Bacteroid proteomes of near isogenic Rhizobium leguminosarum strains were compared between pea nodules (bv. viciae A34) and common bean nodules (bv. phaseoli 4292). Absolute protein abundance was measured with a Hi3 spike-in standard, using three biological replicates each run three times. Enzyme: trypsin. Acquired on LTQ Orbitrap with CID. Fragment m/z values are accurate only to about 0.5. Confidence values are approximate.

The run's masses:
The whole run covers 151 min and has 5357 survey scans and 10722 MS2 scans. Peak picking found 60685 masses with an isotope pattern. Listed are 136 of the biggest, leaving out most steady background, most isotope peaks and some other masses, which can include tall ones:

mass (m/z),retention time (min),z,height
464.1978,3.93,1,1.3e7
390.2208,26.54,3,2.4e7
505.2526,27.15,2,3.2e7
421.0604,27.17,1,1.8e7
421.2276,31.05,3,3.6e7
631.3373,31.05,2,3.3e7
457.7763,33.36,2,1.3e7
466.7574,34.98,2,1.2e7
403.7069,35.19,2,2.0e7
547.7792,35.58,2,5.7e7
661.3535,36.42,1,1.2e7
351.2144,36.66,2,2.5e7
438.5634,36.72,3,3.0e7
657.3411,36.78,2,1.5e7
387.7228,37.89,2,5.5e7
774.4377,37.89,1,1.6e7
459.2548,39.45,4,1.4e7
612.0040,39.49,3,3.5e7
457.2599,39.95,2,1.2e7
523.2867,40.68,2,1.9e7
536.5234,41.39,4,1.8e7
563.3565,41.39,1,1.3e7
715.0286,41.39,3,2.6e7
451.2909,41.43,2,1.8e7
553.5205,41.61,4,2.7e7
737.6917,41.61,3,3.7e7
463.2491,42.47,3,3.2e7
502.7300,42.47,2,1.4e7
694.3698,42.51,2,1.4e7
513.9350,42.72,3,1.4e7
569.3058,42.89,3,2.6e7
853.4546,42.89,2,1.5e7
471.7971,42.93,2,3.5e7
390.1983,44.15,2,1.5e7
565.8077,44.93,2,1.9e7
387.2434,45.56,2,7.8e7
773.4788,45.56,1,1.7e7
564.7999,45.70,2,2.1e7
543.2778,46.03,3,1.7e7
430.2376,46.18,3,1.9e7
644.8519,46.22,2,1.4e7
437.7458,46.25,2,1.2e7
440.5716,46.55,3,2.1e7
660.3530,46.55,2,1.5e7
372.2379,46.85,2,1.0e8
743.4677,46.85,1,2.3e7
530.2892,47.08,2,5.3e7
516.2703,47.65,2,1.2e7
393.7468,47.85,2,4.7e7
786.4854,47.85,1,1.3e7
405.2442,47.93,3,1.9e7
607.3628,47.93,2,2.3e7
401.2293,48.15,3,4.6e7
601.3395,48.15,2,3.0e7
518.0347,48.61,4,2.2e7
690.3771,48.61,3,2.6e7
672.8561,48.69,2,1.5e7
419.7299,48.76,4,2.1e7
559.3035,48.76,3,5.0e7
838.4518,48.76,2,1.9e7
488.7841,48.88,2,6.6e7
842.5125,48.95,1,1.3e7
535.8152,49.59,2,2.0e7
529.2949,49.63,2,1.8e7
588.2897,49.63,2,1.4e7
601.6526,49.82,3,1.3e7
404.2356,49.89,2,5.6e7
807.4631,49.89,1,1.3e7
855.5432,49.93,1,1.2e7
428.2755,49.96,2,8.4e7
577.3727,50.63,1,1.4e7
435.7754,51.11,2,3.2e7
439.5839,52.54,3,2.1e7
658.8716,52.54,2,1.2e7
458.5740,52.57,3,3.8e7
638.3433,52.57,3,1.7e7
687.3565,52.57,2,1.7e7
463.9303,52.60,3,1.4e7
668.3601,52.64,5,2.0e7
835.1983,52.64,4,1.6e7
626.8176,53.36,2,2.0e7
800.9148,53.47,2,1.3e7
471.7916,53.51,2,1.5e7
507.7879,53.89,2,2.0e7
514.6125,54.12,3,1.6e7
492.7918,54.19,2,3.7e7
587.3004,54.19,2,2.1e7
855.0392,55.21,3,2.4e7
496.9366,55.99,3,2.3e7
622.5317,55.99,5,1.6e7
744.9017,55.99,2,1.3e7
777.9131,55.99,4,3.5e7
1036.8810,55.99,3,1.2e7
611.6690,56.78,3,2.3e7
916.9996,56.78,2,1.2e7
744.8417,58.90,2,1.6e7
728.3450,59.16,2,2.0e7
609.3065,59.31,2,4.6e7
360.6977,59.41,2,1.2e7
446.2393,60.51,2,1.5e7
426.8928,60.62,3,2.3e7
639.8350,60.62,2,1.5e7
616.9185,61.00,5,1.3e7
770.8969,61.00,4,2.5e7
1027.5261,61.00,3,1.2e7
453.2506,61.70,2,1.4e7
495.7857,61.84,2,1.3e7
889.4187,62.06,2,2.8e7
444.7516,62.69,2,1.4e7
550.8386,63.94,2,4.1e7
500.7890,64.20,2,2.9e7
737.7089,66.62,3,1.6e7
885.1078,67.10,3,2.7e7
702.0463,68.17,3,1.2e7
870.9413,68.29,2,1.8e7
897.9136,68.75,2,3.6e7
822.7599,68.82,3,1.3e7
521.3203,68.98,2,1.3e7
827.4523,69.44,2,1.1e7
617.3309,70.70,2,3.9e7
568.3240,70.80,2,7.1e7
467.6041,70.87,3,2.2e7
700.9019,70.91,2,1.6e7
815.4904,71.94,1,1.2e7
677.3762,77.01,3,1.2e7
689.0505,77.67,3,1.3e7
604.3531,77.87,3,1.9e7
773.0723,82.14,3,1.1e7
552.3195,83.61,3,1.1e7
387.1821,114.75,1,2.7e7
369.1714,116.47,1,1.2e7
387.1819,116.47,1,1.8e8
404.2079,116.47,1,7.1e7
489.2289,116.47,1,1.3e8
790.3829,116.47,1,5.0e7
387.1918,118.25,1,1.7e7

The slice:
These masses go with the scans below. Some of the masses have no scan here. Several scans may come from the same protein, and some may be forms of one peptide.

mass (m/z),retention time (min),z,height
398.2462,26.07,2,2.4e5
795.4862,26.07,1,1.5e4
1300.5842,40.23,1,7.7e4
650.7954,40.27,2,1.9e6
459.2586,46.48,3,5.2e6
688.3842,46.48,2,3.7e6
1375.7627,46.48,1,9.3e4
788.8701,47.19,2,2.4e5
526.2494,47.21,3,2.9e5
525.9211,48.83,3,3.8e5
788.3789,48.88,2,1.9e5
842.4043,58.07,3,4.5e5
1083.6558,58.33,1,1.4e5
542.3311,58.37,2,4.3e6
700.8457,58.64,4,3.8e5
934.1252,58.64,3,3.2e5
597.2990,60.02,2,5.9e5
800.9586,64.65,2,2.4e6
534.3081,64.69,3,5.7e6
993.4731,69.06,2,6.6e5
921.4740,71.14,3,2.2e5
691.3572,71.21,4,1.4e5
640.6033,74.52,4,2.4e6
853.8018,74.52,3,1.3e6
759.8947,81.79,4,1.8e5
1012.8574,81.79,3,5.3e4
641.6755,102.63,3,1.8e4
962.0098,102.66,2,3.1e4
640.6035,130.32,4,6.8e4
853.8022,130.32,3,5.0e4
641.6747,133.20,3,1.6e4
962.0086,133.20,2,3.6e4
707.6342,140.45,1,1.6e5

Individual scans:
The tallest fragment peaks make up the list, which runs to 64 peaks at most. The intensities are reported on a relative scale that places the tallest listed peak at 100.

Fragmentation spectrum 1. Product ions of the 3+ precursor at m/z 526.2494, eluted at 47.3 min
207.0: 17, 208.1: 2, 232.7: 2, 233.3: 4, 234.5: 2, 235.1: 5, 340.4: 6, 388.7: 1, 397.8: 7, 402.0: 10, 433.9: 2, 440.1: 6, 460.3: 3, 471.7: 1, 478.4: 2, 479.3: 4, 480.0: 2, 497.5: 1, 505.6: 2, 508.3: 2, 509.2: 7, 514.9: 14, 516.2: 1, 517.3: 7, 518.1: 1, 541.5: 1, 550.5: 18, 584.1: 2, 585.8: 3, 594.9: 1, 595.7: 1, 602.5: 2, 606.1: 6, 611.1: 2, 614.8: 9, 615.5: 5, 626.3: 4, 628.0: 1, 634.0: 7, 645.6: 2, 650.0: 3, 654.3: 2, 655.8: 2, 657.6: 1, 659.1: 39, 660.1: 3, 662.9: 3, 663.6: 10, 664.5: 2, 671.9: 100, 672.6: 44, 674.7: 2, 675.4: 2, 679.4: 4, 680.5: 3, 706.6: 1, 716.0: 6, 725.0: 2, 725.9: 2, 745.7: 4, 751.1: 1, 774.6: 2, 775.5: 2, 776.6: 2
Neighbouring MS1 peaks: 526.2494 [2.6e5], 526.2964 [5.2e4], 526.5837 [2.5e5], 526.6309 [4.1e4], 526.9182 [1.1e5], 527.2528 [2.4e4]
Assignments:
679.4  y6
397.8  y7(2+)
479.3  y8(2+)
514.9  y9(2+)
550.5  y10(2+)
614.8  y11(2+)
671.9  y12(2+)
235.1  b2
716.0  b13(2+)
460.3  b4-H2O
207.0  a2
Best candidate: SFNEAAYN(deam)GAEKFK
ID confidence: 0.90

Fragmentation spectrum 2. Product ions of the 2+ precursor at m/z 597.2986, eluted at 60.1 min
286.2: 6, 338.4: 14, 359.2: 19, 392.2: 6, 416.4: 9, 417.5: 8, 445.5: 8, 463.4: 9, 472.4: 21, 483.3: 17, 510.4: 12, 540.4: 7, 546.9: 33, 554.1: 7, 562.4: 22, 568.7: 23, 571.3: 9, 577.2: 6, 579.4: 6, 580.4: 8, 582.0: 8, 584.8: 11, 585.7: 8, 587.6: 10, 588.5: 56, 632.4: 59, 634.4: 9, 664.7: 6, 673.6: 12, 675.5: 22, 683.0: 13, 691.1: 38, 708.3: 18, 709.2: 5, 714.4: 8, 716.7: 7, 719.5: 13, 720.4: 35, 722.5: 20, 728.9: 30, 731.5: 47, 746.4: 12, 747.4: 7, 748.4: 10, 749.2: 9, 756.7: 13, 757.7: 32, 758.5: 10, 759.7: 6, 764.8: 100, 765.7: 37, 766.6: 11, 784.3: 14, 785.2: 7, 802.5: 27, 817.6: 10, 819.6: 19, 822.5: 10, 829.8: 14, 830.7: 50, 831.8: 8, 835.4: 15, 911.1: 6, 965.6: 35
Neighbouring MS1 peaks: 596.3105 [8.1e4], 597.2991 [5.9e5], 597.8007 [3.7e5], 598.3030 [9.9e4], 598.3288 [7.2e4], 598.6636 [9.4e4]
Assignments:
359.2  y3
472.4  y4
632.4  y5
731.5  y6
802.5  y7
965.6  y8
483.3  y8(2+)
392.2  b3
463.4  b4
562.4  b5
722.5  b6
835.4  b7
714.4  y6-NH3
588.5  parent-H2O(2+)
Best candidate: LDYAVC(cam)LPDK
ID confidence: 0.99

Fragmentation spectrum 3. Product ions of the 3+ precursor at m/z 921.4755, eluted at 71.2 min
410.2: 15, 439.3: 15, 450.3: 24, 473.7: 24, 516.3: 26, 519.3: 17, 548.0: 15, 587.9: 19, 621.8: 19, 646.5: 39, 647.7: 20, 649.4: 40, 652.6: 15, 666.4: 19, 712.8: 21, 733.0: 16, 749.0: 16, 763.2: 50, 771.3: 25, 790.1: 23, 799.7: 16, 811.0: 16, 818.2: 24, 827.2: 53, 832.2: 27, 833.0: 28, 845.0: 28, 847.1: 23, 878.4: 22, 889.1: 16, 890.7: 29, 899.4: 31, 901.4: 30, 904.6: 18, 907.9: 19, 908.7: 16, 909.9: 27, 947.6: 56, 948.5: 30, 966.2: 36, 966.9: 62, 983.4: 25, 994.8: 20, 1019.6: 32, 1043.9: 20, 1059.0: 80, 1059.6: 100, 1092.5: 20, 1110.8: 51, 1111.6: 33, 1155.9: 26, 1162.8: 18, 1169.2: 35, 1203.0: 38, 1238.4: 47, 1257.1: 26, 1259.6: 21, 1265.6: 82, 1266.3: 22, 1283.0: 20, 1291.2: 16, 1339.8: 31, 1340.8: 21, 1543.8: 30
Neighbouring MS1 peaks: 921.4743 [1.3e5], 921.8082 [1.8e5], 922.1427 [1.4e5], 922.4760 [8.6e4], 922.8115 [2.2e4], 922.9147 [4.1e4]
Assignments:
450.3  y4
646.5  y6
947.6  y9
1110.8  y10
1339.8  y13
1543.8  y15
1162.8  y22(2+)
439.3  b4
649.4  b6
890.7  b8
712.8  b13(2+)
763.2  b14(2+)
827.2  b16(2+)
966.2  b18(2+)
994.8  b19(2+)
1059.0  b20(2+)
818.2  b16-H2O(2+)
647.7  y6 13C
948.5  y9 13C
1111.6  y10 13C
1340.8  y13 13C
Best candidate: RAPNPIKISLEGFTGAYDGEPVSESK
ID confidence: 0.90

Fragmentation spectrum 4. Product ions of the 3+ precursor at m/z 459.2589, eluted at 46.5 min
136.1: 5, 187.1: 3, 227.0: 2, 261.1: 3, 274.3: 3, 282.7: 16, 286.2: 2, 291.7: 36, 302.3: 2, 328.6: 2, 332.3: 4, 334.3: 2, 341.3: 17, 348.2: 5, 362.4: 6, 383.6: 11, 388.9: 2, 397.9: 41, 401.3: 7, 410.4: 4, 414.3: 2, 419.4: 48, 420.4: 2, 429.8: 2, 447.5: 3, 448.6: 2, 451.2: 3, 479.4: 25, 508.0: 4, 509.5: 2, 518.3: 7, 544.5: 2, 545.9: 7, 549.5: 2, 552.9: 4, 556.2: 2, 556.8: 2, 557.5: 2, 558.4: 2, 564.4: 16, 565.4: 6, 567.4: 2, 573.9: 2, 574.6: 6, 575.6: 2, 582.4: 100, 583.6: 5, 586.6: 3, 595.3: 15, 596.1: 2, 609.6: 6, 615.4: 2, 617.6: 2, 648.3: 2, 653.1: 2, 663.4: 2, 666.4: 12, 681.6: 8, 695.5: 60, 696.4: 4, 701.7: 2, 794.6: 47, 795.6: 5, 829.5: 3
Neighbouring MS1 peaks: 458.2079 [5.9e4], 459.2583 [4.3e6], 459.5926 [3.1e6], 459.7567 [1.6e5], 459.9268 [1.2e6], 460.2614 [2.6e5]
Assignments:
362.4  y4
419.4  y5
681.6  y7
341.3  y7(2+)
545.9  y11(2+)
595.3  y12(2+)
653.1  y13(2+)
286.2  b3
414.3  b4
695.5  b7
479.4  b9(2+)
508.0  b10(2+)
558.4  b11(2+)
401.3  y5-H2O
291.7  b6(2+) or y6(2+)
397.9  y8(2+) or b8(2+)
564.4  y6-H2O or b6-H2O
582.4  y6 or b6
794.6  y8 or b8
136.1  immonium Y
420.4  y5 13C
696.4  b7 13C
Best candidate: ADVKPALVYGTGGK
ID confidence: 0.99

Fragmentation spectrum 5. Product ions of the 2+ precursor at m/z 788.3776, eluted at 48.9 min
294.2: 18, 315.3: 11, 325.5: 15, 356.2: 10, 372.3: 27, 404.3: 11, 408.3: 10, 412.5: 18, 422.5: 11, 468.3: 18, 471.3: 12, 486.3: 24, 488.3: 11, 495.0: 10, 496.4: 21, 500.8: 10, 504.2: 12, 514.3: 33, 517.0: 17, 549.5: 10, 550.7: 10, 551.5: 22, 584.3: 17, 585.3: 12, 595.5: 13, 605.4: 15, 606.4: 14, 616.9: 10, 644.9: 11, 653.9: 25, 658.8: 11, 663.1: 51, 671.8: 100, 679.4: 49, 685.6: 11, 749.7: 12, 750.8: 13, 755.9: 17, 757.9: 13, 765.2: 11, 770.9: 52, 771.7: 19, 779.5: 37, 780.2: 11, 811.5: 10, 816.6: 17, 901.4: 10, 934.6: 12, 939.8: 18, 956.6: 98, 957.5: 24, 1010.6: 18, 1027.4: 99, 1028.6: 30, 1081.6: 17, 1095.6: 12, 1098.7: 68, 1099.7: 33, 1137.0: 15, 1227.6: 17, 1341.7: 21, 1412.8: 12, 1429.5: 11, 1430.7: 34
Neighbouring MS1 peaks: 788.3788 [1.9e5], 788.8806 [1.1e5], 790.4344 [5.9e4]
Assignments:
294.2  y2
551.5  y4
679.4  y6
956.6  y8
1027.4  y9
514.3  y9(2+)
1098.7  y10
1227.6  y11
1341.7  y12
671.8  y12(2+)
404.3  y3-H2O
1081.6  y10-NH3
605.4  y5-NH3 or y11-H2O(2+)
779.5  parent-H2O(2+)
957.5  y8 13C
1099.7  y10 13C
Best candidate: SFNEAAYNGAEKFK
ID confidence: 0.99

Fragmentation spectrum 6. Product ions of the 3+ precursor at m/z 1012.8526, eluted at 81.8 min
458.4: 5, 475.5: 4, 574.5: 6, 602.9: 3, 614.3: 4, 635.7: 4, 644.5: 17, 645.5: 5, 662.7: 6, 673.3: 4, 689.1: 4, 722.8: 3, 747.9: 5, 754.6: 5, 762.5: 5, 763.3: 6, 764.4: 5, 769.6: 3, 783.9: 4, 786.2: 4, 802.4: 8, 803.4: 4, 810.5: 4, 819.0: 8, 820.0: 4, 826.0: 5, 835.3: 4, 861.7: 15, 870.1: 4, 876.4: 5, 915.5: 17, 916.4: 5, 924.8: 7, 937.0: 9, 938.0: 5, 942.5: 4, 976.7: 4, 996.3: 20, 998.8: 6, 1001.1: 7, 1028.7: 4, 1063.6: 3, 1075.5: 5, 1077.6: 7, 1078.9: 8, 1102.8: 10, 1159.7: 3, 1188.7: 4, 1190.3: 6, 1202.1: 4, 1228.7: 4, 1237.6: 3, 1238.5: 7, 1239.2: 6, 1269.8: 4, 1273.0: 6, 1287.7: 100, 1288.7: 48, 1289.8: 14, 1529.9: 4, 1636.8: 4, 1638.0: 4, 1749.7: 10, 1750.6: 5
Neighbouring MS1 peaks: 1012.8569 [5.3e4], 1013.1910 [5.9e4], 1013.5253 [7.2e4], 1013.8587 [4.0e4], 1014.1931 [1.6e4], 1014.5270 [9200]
Assignments:
861.7  y8
976.7  y9
1077.6  y10
1287.7  y12
644.5  y12(2+)
1529.9  y14
937.0  y25(3+)
835.3  b7
754.6  b13(2+)
1636.8  b14
819.0  b14(2+)
1749.7  b15
458.4  y4-NH3
1269.8  y12-H2O
1288.7  y12 13C
1638.0  b14 13C
1750.6  b15 13C
Best candidate: LDYAVC(cam)LPDKC(cam)TAEIPLTDAMIASLKK
ID confidence: 0.90

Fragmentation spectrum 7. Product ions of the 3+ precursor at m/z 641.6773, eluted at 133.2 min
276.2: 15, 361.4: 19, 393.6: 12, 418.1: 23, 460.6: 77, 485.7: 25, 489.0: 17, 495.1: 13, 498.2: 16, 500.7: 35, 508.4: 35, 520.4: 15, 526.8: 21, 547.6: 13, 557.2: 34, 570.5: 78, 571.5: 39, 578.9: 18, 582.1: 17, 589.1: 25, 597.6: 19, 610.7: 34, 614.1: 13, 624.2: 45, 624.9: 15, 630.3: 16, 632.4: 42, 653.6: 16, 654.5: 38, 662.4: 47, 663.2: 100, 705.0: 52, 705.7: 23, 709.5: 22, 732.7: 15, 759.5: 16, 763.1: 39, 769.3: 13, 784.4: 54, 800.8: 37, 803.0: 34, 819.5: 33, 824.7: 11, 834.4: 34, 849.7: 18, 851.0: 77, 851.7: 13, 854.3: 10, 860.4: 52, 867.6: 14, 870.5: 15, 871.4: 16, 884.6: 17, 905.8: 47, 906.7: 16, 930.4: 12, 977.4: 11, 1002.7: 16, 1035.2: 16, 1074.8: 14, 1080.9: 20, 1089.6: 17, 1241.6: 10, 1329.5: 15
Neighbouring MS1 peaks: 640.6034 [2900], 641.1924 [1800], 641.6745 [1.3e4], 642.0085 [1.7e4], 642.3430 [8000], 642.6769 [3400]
Assignments:
276.2  y2
460.6  y4
547.6  y5
834.4  y7
418.1  y7(2+)
905.8  y8
526.8  y9(2+)
570.5  y10(2+)
705.0  y13(2+)
803.0  y15(2+)
860.4  y16(2+)
784.4  b8
871.4  b9
1089.6  b11
732.7  b14(2+)
824.7  b16(2+)
906.7  y8 13C
Best candidate: GFNPVVAVSFAWTSAIEK
ID confidence: 0.99

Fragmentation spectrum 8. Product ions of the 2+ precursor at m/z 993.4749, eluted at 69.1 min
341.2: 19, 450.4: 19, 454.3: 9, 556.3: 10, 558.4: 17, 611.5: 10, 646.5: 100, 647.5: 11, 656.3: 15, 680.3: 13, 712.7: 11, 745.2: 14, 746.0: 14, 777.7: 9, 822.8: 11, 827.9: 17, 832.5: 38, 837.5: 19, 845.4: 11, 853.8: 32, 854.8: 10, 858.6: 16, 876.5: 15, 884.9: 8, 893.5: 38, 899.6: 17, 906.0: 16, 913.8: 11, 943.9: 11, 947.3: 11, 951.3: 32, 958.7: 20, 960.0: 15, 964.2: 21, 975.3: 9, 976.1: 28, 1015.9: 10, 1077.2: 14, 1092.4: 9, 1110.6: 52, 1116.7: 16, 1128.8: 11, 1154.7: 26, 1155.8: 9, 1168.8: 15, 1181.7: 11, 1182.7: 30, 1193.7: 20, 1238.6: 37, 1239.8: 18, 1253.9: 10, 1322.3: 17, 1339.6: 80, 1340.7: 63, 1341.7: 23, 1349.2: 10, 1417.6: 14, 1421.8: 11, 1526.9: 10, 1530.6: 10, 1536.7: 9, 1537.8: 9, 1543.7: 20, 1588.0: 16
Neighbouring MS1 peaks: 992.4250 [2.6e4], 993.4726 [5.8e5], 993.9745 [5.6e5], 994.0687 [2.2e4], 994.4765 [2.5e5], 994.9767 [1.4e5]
Relative to scan 3, the neutral mass is about 776.47 Da lighter. Shared peaks include that scan's y4, y6, y9, y10, y13 and y15.
Assignments:
450.4  y4
646.5  y6
832.5  y8
947.3  y9
1110.6  y10
1181.7  y11
1238.6  y12
1339.6  y13
1543.7  y15
893.5  y17(2+)
876.5  b9
1154.7  b11
1536.7  b15
858.6  b9-H2O
1193.7  b12-H2O
1155.8  b11 13C
1537.8  b15 13C
Best candidate: ISLEGFTGAYDGEPVSESK
ID confidence: 0.99

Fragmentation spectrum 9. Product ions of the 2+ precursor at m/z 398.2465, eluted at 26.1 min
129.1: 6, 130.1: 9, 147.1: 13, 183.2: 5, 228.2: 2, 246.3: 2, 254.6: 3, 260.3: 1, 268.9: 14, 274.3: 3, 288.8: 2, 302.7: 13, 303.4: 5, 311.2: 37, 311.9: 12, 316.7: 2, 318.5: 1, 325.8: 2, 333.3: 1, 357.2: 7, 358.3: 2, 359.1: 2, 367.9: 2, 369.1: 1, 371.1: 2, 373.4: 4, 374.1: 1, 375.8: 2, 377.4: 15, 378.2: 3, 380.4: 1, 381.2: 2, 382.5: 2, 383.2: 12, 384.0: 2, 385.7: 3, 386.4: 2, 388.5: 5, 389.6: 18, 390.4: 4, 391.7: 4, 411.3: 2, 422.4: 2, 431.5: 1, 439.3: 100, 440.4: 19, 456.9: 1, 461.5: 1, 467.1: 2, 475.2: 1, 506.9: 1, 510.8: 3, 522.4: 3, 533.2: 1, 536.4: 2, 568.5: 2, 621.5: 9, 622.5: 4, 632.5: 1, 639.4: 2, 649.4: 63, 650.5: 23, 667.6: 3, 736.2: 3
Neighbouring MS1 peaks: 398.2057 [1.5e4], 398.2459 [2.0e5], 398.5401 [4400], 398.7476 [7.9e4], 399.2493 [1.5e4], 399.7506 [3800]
Assignments:
147.1  y1
357.2  y3
639.4  y6
228.2  b2
439.3  b4
268.9  b5(2+)
649.4  b6
130.1  y1-NH3
411.3  a4
621.5  a6 or y6-H2O
389.6  parent-H2O(2+)
358.3  y3 13C
440.4  b4 13C
650.5  b6 13C
Best candidate: RAPNPIK
ID confidence: 0.95

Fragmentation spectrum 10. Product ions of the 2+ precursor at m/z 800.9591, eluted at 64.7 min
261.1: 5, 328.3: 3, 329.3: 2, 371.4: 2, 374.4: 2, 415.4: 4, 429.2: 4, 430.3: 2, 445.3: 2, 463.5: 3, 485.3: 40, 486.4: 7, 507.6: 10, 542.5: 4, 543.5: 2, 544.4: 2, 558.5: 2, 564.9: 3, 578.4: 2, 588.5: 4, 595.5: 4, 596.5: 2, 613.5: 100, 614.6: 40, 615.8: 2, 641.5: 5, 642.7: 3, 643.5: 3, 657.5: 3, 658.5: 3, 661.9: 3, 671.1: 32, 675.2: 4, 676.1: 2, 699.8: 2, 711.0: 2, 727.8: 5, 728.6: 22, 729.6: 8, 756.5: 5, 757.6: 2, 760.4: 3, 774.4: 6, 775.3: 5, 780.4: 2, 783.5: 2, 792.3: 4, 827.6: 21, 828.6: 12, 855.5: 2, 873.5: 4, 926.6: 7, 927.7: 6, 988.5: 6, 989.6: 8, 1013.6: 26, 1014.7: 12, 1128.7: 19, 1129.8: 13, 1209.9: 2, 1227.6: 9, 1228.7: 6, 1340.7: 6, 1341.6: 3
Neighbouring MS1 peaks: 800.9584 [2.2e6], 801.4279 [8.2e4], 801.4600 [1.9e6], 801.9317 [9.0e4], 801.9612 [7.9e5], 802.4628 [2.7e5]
Assignments:
485.3  y4
613.5  y5
728.6  y6
827.6  y7
926.6  y8
1013.6  y9
507.6  y9(2+)
1128.7  y10
564.9  y10(2+)
1227.6  y11
1340.7  y12
671.1  y12(2+)
261.1  b2
374.4  b3
588.5  b5
774.4  b7
873.5  b8
988.5  b9
371.4  y3-NH3
595.5  y5-H2O
657.5  b6-H2O
756.5  b7-H2O
855.5  b8-H2O
445.3  a4
486.4  y4 13C
614.6  y5 13C
729.6  y6 13C
757.6  b7-H2O 13C
828.6  y7 13C
1014.7  y9 13C
1129.8  y10 13C
1228.7  y11 13C
1341.6  y12 13C
Best candidate: FIIVDSVVDKPNVR
ID confidence: 0.99

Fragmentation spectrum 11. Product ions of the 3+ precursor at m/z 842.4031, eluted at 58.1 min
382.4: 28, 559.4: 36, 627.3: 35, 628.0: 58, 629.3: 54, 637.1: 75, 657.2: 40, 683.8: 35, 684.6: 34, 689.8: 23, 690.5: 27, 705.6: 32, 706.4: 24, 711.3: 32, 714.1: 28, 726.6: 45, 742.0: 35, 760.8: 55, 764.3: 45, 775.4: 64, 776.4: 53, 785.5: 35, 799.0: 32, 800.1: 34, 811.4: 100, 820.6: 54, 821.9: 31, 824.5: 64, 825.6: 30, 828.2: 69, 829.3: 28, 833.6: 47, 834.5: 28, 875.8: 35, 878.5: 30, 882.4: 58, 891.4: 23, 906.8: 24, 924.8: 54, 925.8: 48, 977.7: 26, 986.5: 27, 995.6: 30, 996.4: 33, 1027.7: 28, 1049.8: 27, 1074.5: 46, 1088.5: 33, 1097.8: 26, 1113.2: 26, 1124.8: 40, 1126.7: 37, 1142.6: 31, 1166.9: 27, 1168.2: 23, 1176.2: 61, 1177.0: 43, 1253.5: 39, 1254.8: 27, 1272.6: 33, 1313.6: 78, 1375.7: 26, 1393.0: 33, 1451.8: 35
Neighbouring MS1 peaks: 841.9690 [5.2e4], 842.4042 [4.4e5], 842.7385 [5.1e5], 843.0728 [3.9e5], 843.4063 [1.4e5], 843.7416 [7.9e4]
Assignments:
1074.5  y10
1272.6  y12
637.1  y12(2+)
1027.7  y18(2+)
1253.5  b11
627.3  b11(2+)
1451.8  b13
726.6  b13(2+)
1176.2  b22(2+)
1166.9  b22-H2O(2+)
Best candidate: AETGIAYRDFEPTGDTQGEQAIR
ID confidence: 0.80
Lower-ranked matches: anything else, 0.20

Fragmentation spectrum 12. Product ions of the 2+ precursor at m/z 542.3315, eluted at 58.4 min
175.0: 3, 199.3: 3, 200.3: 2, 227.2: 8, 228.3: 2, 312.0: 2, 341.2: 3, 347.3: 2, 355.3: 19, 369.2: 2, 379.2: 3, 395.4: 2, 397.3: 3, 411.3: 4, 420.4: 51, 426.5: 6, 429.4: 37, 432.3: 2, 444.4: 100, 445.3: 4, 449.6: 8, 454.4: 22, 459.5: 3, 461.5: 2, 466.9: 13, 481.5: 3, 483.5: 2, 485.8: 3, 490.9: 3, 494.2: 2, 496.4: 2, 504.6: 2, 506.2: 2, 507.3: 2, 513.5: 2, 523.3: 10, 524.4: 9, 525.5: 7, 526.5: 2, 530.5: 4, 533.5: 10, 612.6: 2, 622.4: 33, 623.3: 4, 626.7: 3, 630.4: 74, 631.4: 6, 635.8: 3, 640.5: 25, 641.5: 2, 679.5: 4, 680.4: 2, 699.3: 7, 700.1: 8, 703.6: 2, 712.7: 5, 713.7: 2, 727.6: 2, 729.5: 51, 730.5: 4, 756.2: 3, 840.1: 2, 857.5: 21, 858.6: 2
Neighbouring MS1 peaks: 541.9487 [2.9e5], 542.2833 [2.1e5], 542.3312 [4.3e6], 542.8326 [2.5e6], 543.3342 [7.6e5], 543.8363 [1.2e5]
Assignments:
444.4  y4
630.4  y6
729.5  y7
857.5  y8
429.4  y8(2+)
485.8  y9(2+)
227.2  b2
355.3  b3
454.4  b4
640.5  b6
420.4  y8-H2O(2+)
523.3  b5-H2O
622.4  b6-H2O
199.3  a2
533.5  parent-H2O(2+)
445.3  y4 13C
623.3  b6-H2O 13C
631.4  y6 13C
641.5  b6 13C
730.5  y7 13C
858.6  y8 13C
Best candidate: LLQVSVPTAR
ID confidence: 0.99

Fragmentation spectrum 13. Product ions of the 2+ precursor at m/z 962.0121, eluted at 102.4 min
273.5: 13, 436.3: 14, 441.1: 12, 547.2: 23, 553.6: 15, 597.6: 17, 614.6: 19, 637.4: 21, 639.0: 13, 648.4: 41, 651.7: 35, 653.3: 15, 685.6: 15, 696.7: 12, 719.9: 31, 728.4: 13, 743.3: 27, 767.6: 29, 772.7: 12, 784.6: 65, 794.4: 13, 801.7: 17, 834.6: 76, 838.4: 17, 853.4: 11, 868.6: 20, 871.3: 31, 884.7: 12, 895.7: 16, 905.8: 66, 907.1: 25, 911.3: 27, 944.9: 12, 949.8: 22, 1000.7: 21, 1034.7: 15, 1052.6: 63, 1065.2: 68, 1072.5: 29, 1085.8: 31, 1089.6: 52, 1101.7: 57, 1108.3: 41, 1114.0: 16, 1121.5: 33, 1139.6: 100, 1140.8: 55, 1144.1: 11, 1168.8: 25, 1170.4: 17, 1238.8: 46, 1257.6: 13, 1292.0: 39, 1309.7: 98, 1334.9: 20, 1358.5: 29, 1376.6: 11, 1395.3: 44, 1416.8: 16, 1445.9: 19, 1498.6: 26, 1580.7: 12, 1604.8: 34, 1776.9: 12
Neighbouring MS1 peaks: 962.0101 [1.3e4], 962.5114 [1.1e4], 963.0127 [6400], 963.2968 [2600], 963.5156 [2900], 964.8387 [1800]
Same neutral mass as scan 7, at another charge, but 31 min earlier. The peaks in common include that scan's b8, b11, y5, y7 and y8.
Assignments:
547.2  y5
648.4  y6
834.6  y7
905.8  y8
1052.6  y9
1139.6  y10
1238.8  y11
1309.7  y12
1604.8  y15
614.6  b6
685.6  b7
784.6  b8
1089.6  b11
1376.6  b13
1776.9  b17
1034.7  y9-H2O
767.6  b8-NH3
853.4  b9-H2O
1000.7  b10-H2O
1072.5  b11-NH3
1257.6  b12-H2O
1445.9  b14-H2O
1140.8  y10 13C
Best candidate: GFNPVVAVSFAWTSAIEK
ID confidence: 0.99

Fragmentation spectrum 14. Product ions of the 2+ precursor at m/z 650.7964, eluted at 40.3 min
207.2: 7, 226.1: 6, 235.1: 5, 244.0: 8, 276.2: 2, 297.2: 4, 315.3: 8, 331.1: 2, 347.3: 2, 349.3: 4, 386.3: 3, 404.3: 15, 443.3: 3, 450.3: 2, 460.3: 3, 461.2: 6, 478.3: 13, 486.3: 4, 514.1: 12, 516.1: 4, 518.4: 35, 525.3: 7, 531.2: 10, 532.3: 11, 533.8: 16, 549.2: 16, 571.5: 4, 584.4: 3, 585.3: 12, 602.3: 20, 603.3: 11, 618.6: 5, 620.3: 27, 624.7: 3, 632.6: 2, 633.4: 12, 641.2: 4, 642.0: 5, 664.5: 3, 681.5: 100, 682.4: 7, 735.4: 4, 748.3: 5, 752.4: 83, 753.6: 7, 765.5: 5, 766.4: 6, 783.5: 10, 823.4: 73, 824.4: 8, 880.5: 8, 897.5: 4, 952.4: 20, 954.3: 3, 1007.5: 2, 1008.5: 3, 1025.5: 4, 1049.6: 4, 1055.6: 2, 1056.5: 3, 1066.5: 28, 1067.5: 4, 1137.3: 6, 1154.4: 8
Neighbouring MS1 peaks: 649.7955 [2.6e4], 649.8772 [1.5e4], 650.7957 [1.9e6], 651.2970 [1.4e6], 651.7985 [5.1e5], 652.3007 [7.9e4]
Compared with scan 5, this peptide measures about 275.16 Da lighter. Shifted by that mass: scan 5's y4 to 276.2 (y2 here), y6 to 404.3 (y4 here), y8 to 681.5 (y6 here), y9 to 752.4 (y7 here), y10 to 823.4 (y8 here).
Assignments:
276.2  y2
347.3  y3
404.3  y4
518.4  y5
681.5  y6
752.4  y7
823.4  y8
952.4  y9
1066.5  y10
533.8  y10(2+)
235.1  b2
349.3  b3
478.3  b4
549.2  b5
620.3  b6
783.5  b7
897.5  b8
954.3  b9
1025.5  b10
386.3  y4-H2O
735.4  y7-NH3
1049.6  y10-NH3
331.1  b3-H2O
460.3  b4-H2O
461.2  b4-NH3
531.2  b5-H2O
532.3  b5-NH3
602.3  b6-H2O
765.5  b7-H2O
766.4  b7-NH3
1007.5  b10-H2O
1008.5  b10-NH3
207.2  a2
450.3  a4
682.4  y6 13C
753.6  y7 13C
824.4  y8 13C
1067.5  y10 13C
Best candidate: SFNEAAYNGAEK
ID confidence: 0.99

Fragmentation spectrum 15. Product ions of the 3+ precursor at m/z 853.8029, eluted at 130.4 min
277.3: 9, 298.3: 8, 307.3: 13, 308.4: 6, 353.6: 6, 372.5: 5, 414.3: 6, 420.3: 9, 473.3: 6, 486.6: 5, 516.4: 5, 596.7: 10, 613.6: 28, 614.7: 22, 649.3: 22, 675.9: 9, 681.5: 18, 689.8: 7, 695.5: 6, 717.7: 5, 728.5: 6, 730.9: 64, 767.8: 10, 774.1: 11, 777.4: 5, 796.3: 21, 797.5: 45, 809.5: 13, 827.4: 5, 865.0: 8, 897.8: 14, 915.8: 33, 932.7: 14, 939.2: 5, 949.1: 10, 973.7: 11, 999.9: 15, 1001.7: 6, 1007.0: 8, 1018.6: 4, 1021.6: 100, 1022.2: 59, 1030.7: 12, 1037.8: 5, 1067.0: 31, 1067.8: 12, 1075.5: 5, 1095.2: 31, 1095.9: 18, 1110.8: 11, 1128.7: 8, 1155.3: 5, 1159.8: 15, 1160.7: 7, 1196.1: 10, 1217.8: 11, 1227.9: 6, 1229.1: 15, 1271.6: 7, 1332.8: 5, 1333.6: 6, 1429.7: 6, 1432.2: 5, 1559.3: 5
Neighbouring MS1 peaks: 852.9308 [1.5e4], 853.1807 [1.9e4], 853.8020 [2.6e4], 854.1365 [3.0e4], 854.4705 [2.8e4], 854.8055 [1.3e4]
Relative to scan 10, this peptide measures about 958.48 Da heavier. Shared peaks include that scan's y5, y6, y7, y10 and y11. Shifted by that mass: scan 10's b3 to 1332.8 (b12 here).
Assignments:
613.6  y5
307.3  y5(2+)
728.5  y6
827.4  y7
414.3  y7(2+)
1128.7  y10
1227.9  y11
865.0  y15(2+)
915.8  y16(2+)
649.3  y17(3+)
1021.6  y18(2+)
681.5  y18(3+)
1095.2  y19(2+)
1159.8  y20(2+)
797.5  y21(3+)
1332.8  b12
774.1  b14(2+)
809.5  y7-H2O
Best candidate: VAAEFPDTKFIIVDSVVDKPNVR
ID confidence: 0.99

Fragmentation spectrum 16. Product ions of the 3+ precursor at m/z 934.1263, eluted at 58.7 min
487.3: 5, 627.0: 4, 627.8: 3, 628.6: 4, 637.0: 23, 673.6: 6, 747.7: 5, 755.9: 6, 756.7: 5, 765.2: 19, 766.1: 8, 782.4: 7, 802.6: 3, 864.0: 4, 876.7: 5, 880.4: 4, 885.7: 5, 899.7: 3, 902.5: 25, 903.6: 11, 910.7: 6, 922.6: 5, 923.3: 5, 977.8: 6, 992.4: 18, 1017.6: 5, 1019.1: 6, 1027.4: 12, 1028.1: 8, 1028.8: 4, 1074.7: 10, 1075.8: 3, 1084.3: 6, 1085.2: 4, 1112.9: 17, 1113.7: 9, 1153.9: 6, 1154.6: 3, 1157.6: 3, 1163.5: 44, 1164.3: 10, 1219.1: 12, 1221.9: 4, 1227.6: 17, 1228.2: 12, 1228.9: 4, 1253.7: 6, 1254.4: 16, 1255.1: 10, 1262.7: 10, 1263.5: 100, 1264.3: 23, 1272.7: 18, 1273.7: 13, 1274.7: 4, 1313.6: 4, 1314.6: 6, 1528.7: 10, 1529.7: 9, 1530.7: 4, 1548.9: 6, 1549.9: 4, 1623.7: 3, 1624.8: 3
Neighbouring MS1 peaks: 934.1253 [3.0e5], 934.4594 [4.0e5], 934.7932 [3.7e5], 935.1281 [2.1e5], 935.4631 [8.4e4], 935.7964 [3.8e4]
Assignments:
487.3  y4
902.5  y8
1017.6  y9
1074.7  y10
1272.7  y12
637.0  y12(2+)
1548.9  y14
910.7  y16(2+)
992.4  y17(2+)
1027.4  y18(2+)
1112.9  y20(2+)
1163.5  y21(2+)
1227.6  y22(2+)
1263.5  y23(2+)
627.0  b11(2+)
1528.7  b13
765.2  b13(2+)
864.0  b15(2+)
1313.6  b24(2+)
903.6  y8 13C
1075.8  y10 13C
1273.7  y12 13C
1529.7  b13 13C
1549.9  y14 13C
Best candidate: FKAETGIAYRDFEPTGDTQGEQAIR
ID confidence: 0.99

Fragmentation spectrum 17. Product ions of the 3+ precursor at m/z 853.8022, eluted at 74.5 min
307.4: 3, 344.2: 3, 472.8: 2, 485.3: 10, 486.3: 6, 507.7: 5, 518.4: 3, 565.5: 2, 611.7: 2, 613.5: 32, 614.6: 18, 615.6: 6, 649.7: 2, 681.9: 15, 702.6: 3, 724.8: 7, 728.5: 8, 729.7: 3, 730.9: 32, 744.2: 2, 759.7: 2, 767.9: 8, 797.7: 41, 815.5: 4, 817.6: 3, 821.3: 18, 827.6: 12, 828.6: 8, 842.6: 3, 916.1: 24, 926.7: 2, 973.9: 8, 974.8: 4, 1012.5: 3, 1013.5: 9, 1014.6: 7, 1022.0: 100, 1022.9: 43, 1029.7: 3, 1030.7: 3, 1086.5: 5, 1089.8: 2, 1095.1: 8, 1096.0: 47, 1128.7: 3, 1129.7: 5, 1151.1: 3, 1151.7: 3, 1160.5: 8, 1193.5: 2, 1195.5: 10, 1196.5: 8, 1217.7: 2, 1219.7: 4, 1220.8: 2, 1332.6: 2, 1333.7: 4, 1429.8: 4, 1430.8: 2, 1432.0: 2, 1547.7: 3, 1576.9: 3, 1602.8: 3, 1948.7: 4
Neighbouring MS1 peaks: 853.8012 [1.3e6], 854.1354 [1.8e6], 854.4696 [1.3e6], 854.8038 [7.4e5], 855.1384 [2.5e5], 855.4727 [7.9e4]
Same precursor as scan 15, but 56 min earlier. The peaks in common include that scan's y5, y5(2+), y6, y7, y10, y18(2+) and y19(2+).
Assignments:
485.3  y4
613.5  y5
307.4  y5(2+)
728.5  y6
827.6  y7
926.7  y8
1013.5  y9
1128.7  y10
1022.0  y18(2+)
1095.1  y19(2+)
730.9  y19(3+)
1195.5  y21(2+)
518.4  b5
1219.7  b11
1432.0  b13
817.6  b15(2+)
1193.5  b22(2+)
729.7  y6 13C
828.6  y7 13C
1014.6  y9 13C
1220.8  b11 13C
Best candidate: VAAEFPDTKFIIVDSVVDKPNVR
ID confidence: 0.99

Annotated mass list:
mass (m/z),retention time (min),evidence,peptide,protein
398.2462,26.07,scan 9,RAPNPIK,Invasion associated locus B family protein (A0A7K3V8V9)
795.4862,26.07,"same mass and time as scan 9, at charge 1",RAPNPIK,Invasion associated locus B family protein (A0A7K3V8V9)
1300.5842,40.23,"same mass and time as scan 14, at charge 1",SFNEAAYNGAEK,BMP family ABC transporter substrate-binding protein (A0A2Z4YL06)
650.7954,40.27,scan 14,SFNEAAYNGAEK,BMP family ABC transporter substrate-binding protein (A0A2Z4YL06)
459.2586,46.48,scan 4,ADVKPALVYGTGGK,BMP family ABC transporter substrate-binding protein (A0A2Z4YL06)
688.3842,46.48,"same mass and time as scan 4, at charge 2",ADVKPALVYGTGGK,BMP family ABC transporter substrate-binding protein (A0A2Z4YL06)
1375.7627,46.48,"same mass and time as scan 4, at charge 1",ADVKPALVYGTGGK,BMP family ABC transporter substrate-binding protein (A0A2Z4YL06)
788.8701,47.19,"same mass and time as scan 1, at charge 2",SFNEAAYN(deam)GAEKFK,BMP family ABC transporter substrate-binding protein (A0A2Z4YL06)
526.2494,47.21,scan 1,SFNEAAYN(deam)GAEKFK,BMP family ABC transporter substrate-binding protein (A0A2Z4YL06)
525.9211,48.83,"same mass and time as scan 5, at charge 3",SFNEAAYNGAEKFK,BMP family ABC transporter substrate-binding protein (A0A2Z4YL06)
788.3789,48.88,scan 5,SFNEAAYNGAEKFK,BMP family ABC transporter substrate-binding protein (A0A2Z4YL06)
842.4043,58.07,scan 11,AETGIAYRDFEPTGDTQGEQAIR (uncertain),"BMP family ABC transporter substrate-binding protein (A0A2Z4YL06), if the peptide is right"
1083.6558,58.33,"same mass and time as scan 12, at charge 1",LLQVSVPTAR,Invasion associated locus B family protein (A0A7K3V8V9)
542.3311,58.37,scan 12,LLQVSVPTAR,Invasion associated locus B family protein (A0A7K3V8V9)
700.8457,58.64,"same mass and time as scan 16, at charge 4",FKAETGIAYRDFEPTGDTQGEQAIR,BMP family ABC transporter substrate-binding protein (A0A2Z4YL06)
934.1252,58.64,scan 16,FKAETGIAYRDFEPTGDTQGEQAIR,BMP family ABC transporter substrate-binding protein (A0A2Z4YL06)
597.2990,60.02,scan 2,LDYAVC(cam)LPDK,Invasion associated locus B family protein (A0A7K3V8V9)
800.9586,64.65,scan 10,FIIVDSVVDKPNVR,BMP family ABC transporter substrate-binding protein (A0A2Z4YL06)
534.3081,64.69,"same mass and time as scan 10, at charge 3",FIIVDSVVDKPNVR,BMP family ABC transporter substrate-binding protein (A0A2Z4YL06)
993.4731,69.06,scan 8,ISLEGFTGAYDGEPVSESK,Invasion associated locus B family protein (A0A7K3V8V9)
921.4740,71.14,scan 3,RAPNPIKISLEGFTGAYDGEPVSESK,Invasion associated locus B family protein (A0A7K3V8V9)
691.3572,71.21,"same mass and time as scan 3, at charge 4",RAPNPIKISLEGFTGAYDGEPVSESK,Invasion associated locus B family protein (A0A7K3V8V9)
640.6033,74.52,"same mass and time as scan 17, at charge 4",VAAEFPDTKFIIVDSVVDKPNVR,BMP family ABC transporter substrate-binding protein (A0A2Z4YL06)
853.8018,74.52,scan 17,VAAEFPDTKFIIVDSVVDKPNVR,BMP family ABC transporter substrate-binding protein (A0A2Z4YL06)
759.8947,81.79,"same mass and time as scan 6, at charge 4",LDYAVC(cam)LPDKC(cam)TAEIPLTDAMIASLKK,Invasion associated locus B family protein (A0A7K3V8V9)
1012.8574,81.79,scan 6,LDYAVC(cam)LPDKC(cam)TAEIPLTDAMIASLKK,Invasion associated locus B family protein (A0A7K3V8V9)
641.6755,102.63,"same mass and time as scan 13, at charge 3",GFNPVVAVSFAWTSAIEK,BMP family ABC transporter substrate-binding protein (A0A2Z4YL06)
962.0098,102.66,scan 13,GFNPVVAVSFAWTSAIEK,BMP family ABC transporter substrate-binding protein (A0A2Z4YL06)
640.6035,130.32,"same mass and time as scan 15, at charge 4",VAAEFPDTKFIIVDSVVDKPNVR,BMP family ABC transporter substrate-binding protein (A0A2Z4YL06)
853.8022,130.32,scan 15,VAAEFPDTKFIIVDSVVDKPNVR,BMP family ABC transporter substrate-binding protein (A0A2Z4YL06)
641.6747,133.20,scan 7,GFNPVVAVSFAWTSAIEK,BMP family ABC transporter substrate-binding protein (A0A2Z4YL06)
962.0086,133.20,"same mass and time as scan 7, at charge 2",GFNPVVAVSFAWTSAIEK,BMP family ABC transporter substrate-binding protein (A0A2Z4YL06)
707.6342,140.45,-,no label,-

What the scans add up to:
- Scans 1, 4, 5, 7, 10, 13, 14, 15, 16 and 17: 7 peptides of BMP family ABC transporter substrate-binding protein (DLJ82_3182, A0A2Z4YL06). These scans cover residues 21-34, 38-74 and 80-120 of its 330 residues. Scan 11 may belong here too.
- Scans 2, 3, 6, 8, 9 and 12: 6 peptides of Invasion associated locus B family protein (GR257_01895, A0A7K3V8V9). These scans cover residues 96-105, 123-149 and 162-187 of its 220 residues.